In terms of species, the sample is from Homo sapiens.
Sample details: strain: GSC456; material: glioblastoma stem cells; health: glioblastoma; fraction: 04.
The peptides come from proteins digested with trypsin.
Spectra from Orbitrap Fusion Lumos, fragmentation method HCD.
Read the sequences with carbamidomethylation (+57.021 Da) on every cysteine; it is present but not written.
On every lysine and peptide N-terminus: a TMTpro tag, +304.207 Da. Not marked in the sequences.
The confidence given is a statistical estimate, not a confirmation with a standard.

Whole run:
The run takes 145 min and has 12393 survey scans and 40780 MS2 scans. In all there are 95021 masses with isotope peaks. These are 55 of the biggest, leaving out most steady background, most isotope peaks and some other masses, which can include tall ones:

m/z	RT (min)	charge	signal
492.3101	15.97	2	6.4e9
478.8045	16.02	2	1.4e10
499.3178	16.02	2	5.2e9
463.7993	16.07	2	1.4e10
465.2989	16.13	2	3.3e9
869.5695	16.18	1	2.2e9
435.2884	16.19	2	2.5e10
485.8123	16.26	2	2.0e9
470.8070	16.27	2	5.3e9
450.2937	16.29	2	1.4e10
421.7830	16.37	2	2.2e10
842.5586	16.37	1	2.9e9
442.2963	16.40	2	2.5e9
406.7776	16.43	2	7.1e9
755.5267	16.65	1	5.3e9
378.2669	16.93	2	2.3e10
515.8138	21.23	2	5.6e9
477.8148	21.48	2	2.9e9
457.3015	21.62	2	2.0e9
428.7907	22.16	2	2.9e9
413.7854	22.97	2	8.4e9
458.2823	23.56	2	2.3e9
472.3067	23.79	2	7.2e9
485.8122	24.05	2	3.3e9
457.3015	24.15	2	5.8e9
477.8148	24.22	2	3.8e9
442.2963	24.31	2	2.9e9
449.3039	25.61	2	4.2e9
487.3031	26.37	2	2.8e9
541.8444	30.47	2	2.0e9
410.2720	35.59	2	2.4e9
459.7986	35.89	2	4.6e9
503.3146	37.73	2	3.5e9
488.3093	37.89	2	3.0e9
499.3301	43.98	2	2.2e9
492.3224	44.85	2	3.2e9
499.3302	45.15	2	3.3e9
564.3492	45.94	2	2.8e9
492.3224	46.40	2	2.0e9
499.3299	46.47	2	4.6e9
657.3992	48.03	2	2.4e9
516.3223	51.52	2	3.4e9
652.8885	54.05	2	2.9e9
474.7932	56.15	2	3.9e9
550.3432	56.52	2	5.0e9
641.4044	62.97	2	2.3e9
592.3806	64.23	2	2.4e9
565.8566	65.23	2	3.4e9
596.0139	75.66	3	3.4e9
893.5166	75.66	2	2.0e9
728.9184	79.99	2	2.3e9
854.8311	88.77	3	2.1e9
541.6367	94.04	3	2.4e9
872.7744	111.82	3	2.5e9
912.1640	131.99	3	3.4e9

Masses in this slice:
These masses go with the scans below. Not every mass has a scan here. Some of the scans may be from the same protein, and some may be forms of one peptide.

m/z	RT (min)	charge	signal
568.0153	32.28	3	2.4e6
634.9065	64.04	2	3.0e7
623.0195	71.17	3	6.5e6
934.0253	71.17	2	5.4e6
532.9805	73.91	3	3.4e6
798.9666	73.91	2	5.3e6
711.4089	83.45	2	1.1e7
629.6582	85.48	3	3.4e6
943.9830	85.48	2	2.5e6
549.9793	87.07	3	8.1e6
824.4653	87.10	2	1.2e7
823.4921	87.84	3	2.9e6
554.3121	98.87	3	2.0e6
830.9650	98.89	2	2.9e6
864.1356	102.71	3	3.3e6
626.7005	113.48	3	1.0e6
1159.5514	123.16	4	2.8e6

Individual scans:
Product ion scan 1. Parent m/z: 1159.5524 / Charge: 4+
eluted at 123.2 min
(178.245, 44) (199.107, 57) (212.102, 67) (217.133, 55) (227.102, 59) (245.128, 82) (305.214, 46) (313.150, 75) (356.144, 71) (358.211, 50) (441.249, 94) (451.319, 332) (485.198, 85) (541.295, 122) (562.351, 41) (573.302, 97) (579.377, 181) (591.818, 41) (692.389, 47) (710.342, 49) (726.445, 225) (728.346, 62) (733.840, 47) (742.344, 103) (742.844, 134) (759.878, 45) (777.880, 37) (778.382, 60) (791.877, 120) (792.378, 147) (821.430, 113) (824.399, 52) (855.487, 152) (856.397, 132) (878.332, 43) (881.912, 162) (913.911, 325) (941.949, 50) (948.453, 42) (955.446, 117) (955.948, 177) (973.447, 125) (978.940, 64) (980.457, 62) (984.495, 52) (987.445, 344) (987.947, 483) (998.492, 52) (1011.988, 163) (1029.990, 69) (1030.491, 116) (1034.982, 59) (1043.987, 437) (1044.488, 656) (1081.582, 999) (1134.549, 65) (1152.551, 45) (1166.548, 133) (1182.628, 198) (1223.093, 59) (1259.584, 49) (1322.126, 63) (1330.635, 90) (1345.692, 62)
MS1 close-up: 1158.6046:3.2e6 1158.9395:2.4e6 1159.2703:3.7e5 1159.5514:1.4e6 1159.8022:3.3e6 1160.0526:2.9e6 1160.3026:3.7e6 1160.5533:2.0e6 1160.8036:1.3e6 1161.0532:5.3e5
Assignments: 451.319 = y1 | 579.377 = y2 | 726.445 = y3 | 855.487 = y4 | 1081.582 = y6 | 541.295 = y6 2+ | 1182.628 = y7 | 591.818 = y7 2+ | 1345.692 = y8 | 692.389 = b4 | 821.430 = b5 | 984.495 = b6 | 1259.584 = b8 | 742.344 = b10 2+ | 791.877 = b11 2+ | 856.397 = b12 2+ | 913.911 = b13 2+ | 987.445 = b14 2+ | 1043.987 = b15 2+ | 562.351 = y2-NH3 | 980.457 = y14-NH3 2+ | 978.940 = b14-NH3 2+ | 1034.982 = b15-H2O 2+ | 199.107 = internal TP | 212.102 = internal NP | 217.133 = internal PF-CO | 227.102 = internal PE | 245.128 = internal PF | 313.150 = internal TNP | 356.144 = internal PEE | 358.211 = internal FLP | 485.198 = internal PNTGD | 573.302 = internal PFLTN | 305.214 = whole tag | 742.844 = b10 2+ isotope | 792.378 = b11 2+ isotope | 987.947 = b14 2+ isotope | 1044.488 = b15 2+ isotope
Peptide call: SQTAEYM(ox)QSHVEDFLPFLTNPNTGDM(ox)YTPEEFQK, near certain, 99%

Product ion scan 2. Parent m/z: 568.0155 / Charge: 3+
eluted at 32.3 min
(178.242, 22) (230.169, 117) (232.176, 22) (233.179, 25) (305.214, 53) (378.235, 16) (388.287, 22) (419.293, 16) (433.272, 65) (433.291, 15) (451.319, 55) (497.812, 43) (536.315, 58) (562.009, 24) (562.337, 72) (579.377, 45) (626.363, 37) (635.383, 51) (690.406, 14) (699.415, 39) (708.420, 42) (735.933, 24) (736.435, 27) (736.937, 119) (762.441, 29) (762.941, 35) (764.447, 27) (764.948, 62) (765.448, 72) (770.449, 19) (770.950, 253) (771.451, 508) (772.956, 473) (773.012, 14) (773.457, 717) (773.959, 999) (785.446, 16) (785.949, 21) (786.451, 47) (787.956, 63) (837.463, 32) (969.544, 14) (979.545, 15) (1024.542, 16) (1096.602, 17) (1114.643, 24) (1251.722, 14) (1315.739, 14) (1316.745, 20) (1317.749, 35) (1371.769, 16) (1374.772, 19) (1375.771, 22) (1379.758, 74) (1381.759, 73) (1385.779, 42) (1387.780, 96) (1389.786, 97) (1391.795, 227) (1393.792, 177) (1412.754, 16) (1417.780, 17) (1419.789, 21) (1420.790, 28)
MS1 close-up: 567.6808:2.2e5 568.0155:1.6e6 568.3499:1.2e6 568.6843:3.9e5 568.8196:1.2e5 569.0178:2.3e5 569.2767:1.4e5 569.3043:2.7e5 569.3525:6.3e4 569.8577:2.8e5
Assignments: 451.319 = y1 | 579.377 = y2 | 708.420 = y3 | 765.448 = y4 | 497.812 = b4 2+ | 562.337 = b5 2+ | 1251.722 = b6 | 626.363 = b6 2+ | 690.406 = y3-H2O | 562.009 = precursor-H2O 3+ | 305.214 = whole tag
Peptide call: AKEGEQK, toss-up, 60%; or other, toss-up, 40%

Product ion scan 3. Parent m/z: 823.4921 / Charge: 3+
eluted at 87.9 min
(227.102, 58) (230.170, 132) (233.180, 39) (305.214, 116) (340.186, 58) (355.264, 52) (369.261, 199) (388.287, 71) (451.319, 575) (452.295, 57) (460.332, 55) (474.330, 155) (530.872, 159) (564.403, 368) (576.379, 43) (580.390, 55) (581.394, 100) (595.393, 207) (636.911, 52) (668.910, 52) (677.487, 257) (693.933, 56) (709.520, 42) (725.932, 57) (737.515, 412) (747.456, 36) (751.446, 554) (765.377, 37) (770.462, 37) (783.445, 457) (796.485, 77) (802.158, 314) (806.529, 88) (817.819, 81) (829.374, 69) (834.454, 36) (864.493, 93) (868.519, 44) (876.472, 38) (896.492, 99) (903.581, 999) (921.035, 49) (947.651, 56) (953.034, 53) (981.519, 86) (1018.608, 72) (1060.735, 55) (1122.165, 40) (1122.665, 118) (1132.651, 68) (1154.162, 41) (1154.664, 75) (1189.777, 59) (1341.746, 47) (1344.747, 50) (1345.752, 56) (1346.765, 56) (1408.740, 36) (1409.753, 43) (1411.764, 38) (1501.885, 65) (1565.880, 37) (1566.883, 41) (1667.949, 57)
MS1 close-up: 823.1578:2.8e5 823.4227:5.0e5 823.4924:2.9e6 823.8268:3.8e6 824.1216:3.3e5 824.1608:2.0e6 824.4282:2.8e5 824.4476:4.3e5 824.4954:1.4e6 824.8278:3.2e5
Assignments: 451.319 = y1 | 564.403 = y2 | 677.487 = y3 | 806.529 = y4 | 903.581 = y5 | 452.295 = y5 2+ | 1018.608 = y6 | 1132.651 = y7 | 1408.740 = y9 | 737.515 = b1 | 369.261 = b1 2+ | 947.651 = b3 | 474.330 = b3 2+ | 1060.735 = b4 | 530.872 = b4 2+ | 1189.777 = b5 | 595.393 = b5 2+ | 668.910 = b6 2+ | 725.932 = b7 2+ | 1565.880 = b8 | 783.445 = b8 2+ | 896.492 = b10 2+ | 953.034 = b11 2+ | 1667.949 = y12-CH4SO | 1501.885 = b8-CH4SO | 709.520 = a1 | 802.158 = precursor-CH4SO 3+ | 817.819 = precursor-NH3 3+ | 227.102 = internal PE | 340.186 = internal PEL | 305.214 = whole tag | 1409.753 = y9 isotope | 1566.883 = b8 isotope
Peptide call: KPLLEM(ox)NDPELLK, near certain, 99%

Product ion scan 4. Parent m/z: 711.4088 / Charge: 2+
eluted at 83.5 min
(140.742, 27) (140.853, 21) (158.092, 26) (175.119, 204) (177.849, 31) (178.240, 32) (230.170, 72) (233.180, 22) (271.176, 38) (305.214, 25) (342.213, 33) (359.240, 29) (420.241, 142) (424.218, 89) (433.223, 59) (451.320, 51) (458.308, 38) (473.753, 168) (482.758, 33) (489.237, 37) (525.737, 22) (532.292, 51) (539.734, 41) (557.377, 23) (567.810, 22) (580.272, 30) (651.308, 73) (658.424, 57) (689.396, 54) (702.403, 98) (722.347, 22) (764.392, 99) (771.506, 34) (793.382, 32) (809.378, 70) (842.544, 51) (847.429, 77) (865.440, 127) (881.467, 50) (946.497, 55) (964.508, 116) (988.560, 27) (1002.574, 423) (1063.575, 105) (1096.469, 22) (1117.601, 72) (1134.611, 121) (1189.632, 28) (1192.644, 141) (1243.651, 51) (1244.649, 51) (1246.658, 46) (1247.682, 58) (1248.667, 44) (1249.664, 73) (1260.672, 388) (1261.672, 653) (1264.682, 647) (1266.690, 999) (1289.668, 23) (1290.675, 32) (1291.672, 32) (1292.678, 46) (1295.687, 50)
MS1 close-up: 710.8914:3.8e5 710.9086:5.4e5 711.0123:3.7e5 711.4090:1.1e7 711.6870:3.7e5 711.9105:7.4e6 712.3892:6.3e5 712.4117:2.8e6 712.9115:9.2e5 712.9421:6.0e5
Assignments: 175.119 = y1 | 359.240 = y3 | 458.308 = y4 | 557.377 = y5 | 658.424 = y6 | 771.506 = y7 | 842.544 = y8 | 1002.574 = y9 | 420.241 = b1 | 580.272 = b2 | 651.308 = b3 | 764.392 = b4 | 865.440 = b5 | 964.508 = b6 | 1063.575 = b7 | 1134.611 = b8 | 158.092 = y1-NH3 | 271.176 = y2-NH3 | 342.213 = y3-NH3 | 847.429 = b5-H2O | 946.497 = b6-H2O | 702.403 = precursor-H2O 2+ | 305.214 = whole tag
Peptide call: DCALTVVALR, near certain, 99%

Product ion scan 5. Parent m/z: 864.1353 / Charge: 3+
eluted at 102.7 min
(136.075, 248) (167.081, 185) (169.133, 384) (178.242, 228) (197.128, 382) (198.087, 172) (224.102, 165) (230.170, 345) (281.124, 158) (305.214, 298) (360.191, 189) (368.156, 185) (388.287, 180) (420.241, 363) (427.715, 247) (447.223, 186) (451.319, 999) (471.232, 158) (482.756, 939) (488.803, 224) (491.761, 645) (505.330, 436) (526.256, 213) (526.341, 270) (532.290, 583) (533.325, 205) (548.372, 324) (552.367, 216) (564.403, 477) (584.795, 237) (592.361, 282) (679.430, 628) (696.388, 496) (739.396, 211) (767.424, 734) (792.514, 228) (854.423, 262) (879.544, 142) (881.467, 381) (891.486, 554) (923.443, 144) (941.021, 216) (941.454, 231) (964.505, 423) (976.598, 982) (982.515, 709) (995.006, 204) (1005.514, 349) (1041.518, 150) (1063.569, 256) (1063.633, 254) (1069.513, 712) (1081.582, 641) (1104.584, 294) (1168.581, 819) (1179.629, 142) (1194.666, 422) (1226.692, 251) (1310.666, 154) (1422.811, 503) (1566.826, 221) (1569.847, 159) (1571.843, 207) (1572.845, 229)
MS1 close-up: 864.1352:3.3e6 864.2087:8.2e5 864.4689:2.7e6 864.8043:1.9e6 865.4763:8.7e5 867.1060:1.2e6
Assignments: 451.319 = y1 | 564.403 = y2 | 679.430 = y3 | 792.514 = y4 | 879.544 = y5 | 976.598 = y6 | 488.803 = y6 2+ | 1063.633 = y7 | 1226.692 = y8 | 1422.811 = y10 | 505.330 = b2 | 592.361 = b3 | 739.396 = b4 | 854.423 = b5 | 941.454 = b6 | 1069.513 = b7 | 1168.581 = b8 | 923.443 = b6-H2O | 1005.514 = b7-CH4SO | 1104.584 = b8-CH4SO | 1041.518 = a7 | 360.191 = internal PVY | 447.223 = internal PVYS | 136.075 = immonium Y | 305.214 = whole tag
Peptide call: SLSM(ox)DSQVPVYSPSIDLK, near certain, 99%

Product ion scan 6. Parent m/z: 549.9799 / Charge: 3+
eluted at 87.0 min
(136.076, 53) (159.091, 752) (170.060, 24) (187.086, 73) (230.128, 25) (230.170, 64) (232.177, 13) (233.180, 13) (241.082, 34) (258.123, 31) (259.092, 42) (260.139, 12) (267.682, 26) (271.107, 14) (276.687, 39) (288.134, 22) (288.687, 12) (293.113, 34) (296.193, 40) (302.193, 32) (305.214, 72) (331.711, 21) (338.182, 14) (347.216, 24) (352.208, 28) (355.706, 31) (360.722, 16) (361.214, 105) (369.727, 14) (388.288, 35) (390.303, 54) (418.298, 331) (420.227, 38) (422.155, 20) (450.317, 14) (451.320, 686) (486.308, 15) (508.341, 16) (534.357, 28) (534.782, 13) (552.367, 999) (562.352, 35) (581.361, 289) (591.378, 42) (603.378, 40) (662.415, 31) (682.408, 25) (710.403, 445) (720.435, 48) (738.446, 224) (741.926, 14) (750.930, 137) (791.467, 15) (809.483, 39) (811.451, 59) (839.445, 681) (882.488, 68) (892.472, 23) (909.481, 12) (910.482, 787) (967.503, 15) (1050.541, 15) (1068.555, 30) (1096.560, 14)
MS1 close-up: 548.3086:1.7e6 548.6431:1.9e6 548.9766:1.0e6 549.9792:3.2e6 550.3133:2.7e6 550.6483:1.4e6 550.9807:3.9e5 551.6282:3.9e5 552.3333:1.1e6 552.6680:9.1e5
Assignments: 451.320 = y1 | 552.367 = y2 | 276.687 = y2 2+ | 738.446 = y3 | 369.727 = y3 2+ | 809.483 = y4 | 418.298 = b1 | 581.361 = b2 | 710.403 = b3 | 839.445 = b4 | 910.482 = b5 | 1096.560 = b6 | 534.357 = y2-H2O | 267.682 = y2-H2O 2+ | 720.435 = y3-H2O | 360.722 = y3-H2O 2+ | 361.214 = y3-NH3 2+ | 791.467 = y4-H2O | 1050.541 = y6-NH3 | 892.472 = b5-H2O | 390.303 = a1 | 682.408 = a3 | 811.451 = a4 | 882.488 = a5 | 230.128 = internal AW-CO | 241.082 = internal EE-H2O | 258.123 = internal AW | 259.092 = internal EE | 260.139 = internal WT-CO | 288.134 = internal WT | 293.113 = internal YE | 422.155 = internal YEE | 136.076 = immonium Y | 159.091 = immonium W | 305.214 = whole tag
Peptide call: IYEEAWTK, near certain, 99%

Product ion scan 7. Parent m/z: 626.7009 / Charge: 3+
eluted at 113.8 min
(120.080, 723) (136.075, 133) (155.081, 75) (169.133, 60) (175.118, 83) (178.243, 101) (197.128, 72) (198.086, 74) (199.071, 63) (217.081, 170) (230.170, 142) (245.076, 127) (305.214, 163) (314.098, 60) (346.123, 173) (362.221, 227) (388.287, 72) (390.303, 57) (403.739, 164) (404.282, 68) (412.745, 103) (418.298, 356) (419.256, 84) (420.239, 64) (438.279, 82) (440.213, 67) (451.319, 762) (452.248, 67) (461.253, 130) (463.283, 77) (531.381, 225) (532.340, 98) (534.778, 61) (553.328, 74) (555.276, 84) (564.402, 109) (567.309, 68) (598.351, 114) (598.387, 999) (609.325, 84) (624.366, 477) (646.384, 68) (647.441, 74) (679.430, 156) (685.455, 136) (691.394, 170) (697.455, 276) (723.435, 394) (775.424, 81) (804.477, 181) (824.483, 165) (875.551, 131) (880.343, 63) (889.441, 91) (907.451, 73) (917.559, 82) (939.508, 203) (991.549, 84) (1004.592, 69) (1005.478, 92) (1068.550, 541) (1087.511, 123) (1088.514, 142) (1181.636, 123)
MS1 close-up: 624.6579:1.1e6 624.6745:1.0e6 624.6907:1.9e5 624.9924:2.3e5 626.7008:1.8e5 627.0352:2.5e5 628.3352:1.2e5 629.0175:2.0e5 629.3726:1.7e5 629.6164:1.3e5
Assignments: 451.319 = y1 | 598.387 = y2 | 697.455 = y3 | 553.328 = b2 | 624.366 = b3 | 723.435 = b4 | 824.483 = b5 | 939.508 = b6 | 1068.550 = b7 | 1181.636 = b8 | 199.071 = internal TD-H2O | 217.081 = internal TD | 245.076 = internal DE | 346.123 = internal TDE | 120.080 = immonium F | 305.214 = whole tag
Peptide call: TFAVTDELVFK, near certain, 99%

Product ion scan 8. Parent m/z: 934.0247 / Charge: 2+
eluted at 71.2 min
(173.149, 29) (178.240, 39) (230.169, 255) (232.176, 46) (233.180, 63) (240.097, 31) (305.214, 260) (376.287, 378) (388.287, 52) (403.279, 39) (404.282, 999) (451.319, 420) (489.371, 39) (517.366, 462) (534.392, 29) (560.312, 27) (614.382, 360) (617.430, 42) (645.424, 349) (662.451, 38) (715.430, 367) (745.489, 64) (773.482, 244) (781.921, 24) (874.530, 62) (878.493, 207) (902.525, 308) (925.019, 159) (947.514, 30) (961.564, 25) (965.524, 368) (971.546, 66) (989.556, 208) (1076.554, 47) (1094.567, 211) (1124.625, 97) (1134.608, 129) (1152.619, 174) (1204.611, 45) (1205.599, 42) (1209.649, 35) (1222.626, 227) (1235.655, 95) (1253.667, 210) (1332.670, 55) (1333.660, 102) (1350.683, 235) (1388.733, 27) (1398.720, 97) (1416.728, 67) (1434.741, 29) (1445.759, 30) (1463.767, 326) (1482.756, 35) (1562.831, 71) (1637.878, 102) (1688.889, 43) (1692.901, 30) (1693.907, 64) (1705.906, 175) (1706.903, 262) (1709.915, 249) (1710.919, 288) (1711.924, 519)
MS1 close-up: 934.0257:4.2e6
Assignments: 451.319 = y1 | 614.382 = y2 | 715.430 = y3 | 878.493 = y4 | 965.524 = y5 | 1094.567 = y6 | 1222.626 = y7 | 1350.683 = y8 | 1463.767 = y9 | 404.282 = b1 | 517.366 = b2 | 645.424 = b3 | 773.482 = b4 | 902.525 = b5 | 989.556 = b6 | 1152.619 = b7 | 1253.667 = b8 | 1416.728 = b9 | 947.514 = y5-H2O | 1076.554 = y6-H2O | 1204.611 = y7-H2O | 1205.599 = y7-NH3 | 1332.670 = y8-H2O | 1333.660 = y8-NH3 | 1445.759 = y9-H2O | 971.546 = b6-H2O | 1134.608 = b7-H2O | 1235.655 = b8-H2O | 1398.720 = b9-H2O | 376.287 = a1 | 489.371 = a2 | 617.430 = a3 | 745.489 = a4 | 874.530 = a5 | 961.564 = a6 | 1124.625 = a7 | 1388.733 = a9 | 925.019 = precursor-H2O 2+ | 305.214 = whole tag
Peptide call: VIQQESYTYK, near certain, 99%

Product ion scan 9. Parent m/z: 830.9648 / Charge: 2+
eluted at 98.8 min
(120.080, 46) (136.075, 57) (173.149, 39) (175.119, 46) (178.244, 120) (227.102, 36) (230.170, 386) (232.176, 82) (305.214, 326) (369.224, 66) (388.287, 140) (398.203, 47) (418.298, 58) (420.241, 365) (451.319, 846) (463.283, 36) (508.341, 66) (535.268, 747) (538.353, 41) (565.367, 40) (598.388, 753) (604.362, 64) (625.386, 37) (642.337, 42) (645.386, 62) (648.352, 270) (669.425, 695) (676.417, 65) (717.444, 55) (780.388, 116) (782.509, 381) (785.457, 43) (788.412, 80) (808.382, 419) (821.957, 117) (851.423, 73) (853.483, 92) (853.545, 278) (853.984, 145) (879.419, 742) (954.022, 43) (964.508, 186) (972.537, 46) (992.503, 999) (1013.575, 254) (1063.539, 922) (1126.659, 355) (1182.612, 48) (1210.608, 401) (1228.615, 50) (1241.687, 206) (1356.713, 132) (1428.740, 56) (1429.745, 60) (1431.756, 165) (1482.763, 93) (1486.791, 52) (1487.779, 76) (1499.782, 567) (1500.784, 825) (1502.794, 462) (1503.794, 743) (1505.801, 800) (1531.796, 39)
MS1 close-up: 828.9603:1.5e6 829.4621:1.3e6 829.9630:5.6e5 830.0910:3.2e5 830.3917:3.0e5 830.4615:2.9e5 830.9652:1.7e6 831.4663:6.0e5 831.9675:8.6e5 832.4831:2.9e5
Assignments: 451.319 = y1 | 598.388 = y2 | 669.425 = y3 | 782.509 = y4 | 853.545 = y5 | 1013.575 = y6 | 1126.659 = y7 | 1241.687 = y8 | 420.241 = b1 | 535.268 = b2 | 648.352 = b3 | 808.382 = b4 | 879.419 = b5 | 992.503 = b6 | 1063.539 = b7 | 1210.608 = b8 | 780.388 = a4 | 851.423 = a5 | 964.508 = a6 | 1182.612 = a8 | 821.957 = precursor-H2O 2+ | 120.080 = immonium F | 305.214 = whole tag
Peptide call: DDLCALAFK, near certain, 99%

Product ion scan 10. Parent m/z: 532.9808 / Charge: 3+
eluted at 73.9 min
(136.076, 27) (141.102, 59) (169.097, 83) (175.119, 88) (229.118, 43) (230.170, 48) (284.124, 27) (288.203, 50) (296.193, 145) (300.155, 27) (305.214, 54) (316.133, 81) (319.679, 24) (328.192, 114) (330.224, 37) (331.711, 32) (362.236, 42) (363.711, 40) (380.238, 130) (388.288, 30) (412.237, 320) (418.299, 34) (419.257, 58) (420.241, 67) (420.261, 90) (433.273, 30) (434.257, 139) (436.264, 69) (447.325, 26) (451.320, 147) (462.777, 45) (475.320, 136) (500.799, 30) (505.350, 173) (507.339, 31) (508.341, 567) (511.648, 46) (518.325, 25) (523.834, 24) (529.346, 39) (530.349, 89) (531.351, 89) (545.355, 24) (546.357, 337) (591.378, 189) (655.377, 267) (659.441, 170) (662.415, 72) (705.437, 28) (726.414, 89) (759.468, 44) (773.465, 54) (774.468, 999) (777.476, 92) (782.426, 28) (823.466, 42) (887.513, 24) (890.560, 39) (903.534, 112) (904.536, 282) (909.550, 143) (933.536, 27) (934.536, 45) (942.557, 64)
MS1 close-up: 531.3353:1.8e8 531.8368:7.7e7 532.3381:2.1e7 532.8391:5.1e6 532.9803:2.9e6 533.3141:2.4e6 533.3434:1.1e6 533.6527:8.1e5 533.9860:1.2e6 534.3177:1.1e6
Assignments: 451.320 = y1 | 508.341 = y2 | 655.377 = y3 | 328.192 = y3 2+ | 726.414 = y4 | 363.711 = y4 2+ | 823.466 = y5 | 412.237 = y5 2+ | 362.236 = b1 | 475.320 = b2 | 546.357 = b3 | 659.441 = b4 | 774.468 = b5 | 942.557 = b7 | 591.378 = y3-CH4SO | 296.193 = y3-CH4SO 2+ | 319.679 = y3-NH3 2+ | 662.415 = y4-CH4SO | 331.711 = y4-CH4SO 2+ | 759.468 = y5-CH4SO | 380.238 = y5-CH4SO 2+ | 447.325 = a2 | 511.648 = precursor-CH4SO 3+ | 141.102 = internal PA-CO | 169.097 = internal PA | 229.118 = internal LD | 284.124 = internal DPA | 300.155 = internal ALD | 316.133 = internal PAM(ox) | 305.214 = whole tag
Peptide call: GIALDPAM(ox)GK, near certain, 99%

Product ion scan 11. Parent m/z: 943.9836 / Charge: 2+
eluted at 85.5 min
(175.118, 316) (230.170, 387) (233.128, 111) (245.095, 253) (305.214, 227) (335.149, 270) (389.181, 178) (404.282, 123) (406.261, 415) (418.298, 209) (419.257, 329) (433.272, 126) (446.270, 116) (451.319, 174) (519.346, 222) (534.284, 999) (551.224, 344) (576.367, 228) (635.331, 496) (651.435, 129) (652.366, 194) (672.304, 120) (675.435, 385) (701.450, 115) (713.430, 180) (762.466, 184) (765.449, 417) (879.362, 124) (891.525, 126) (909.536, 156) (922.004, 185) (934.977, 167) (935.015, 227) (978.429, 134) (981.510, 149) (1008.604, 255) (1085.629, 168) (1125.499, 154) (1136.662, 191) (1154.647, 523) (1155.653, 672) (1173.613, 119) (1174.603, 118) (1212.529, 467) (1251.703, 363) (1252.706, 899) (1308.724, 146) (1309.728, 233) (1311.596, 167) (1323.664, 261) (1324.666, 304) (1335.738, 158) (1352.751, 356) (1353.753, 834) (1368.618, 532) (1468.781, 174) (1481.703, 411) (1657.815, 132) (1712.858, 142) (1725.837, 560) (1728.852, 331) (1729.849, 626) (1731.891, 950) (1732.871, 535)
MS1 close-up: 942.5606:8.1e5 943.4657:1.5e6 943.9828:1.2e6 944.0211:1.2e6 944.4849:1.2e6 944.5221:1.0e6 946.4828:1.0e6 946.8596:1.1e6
Assignments: 175.118 = y1 | 335.149 = y2 | 551.224 = y4 | 879.362 = y7 | 978.429 = y8 | 1125.499 = y9 | 1212.529 = y10 | 1311.596 = y11 | 1368.618 = y12 | 1481.703 = y13 | 406.261 = b1 | 519.346 = b2 | 576.367 = b3 | 675.435 = b4 | 762.466 = b5 | 909.536 = b6 | 1008.604 = b7 | 1136.662 = b8 | 1712.858 = b13 | 891.525 = b6-H2O | 934.977 = precursor-H2O 2+ | 305.214 = whole tag
Peptide call: TLGVSFVQAESECR, near certain, 99%

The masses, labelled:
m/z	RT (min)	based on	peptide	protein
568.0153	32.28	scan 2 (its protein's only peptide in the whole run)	AKEGEQK (uncertain)	SLC20A1, if the peptide is right (rests on one peptide)
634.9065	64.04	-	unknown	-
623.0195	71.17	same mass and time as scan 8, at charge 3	VIQQESYTYK	EIF3E
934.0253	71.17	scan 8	VIQQESYTYK	EIF3E
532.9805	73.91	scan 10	GIALDPAM(ox)GK	LRP1
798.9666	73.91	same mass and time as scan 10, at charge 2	GIALDPAM(ox)GK	LRP1
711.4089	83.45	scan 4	DCALTVVALR	OTUD6B
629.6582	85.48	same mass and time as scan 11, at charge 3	TLGVSFVQAESECR	CCDC22
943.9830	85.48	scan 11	TLGVSFVQAESECR	CCDC22
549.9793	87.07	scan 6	IYEEAWTK	NAA15
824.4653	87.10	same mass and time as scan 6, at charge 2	IYEEAWTK	NAA15
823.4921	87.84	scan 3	KPLLEM(ox)NDPELLK	GFM2
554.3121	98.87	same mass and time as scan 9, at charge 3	DDLCALAFK	GFM2
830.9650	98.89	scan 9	DDLCALAFK	GFM2
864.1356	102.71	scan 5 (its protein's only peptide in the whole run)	SLSM(ox)DSQVPVYSPSIDLK	ZBTB21 (rests on one peptide)
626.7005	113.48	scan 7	TFAVTDELVFK	CCDC22
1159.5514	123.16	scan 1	SQTAEYM(ox)QSHVEDFLPFLTNPNTGDM(ox)YTPEEFQK	OTUD6B

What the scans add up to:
- Scans 1 and 4: 2 peptides of Deubiquitinase OTUD6B (OTUD6B, Q8N6M0). These scans cover residues 171-214 of its 293 residues.
- Scans 3 and 9: 2 peptides of Ribosome-releasing factor 2, mitochondrial (GFM2, Q969S9). These scans cover residues 259-271 and 365-373 of its 779 residues.
- Scans 7 and 11: 2 peptides of Coiled-coil domain-containing protein 22 (CCDC22, O60826). These scans cover residues 357-370 and 535-545 of its 627 residues.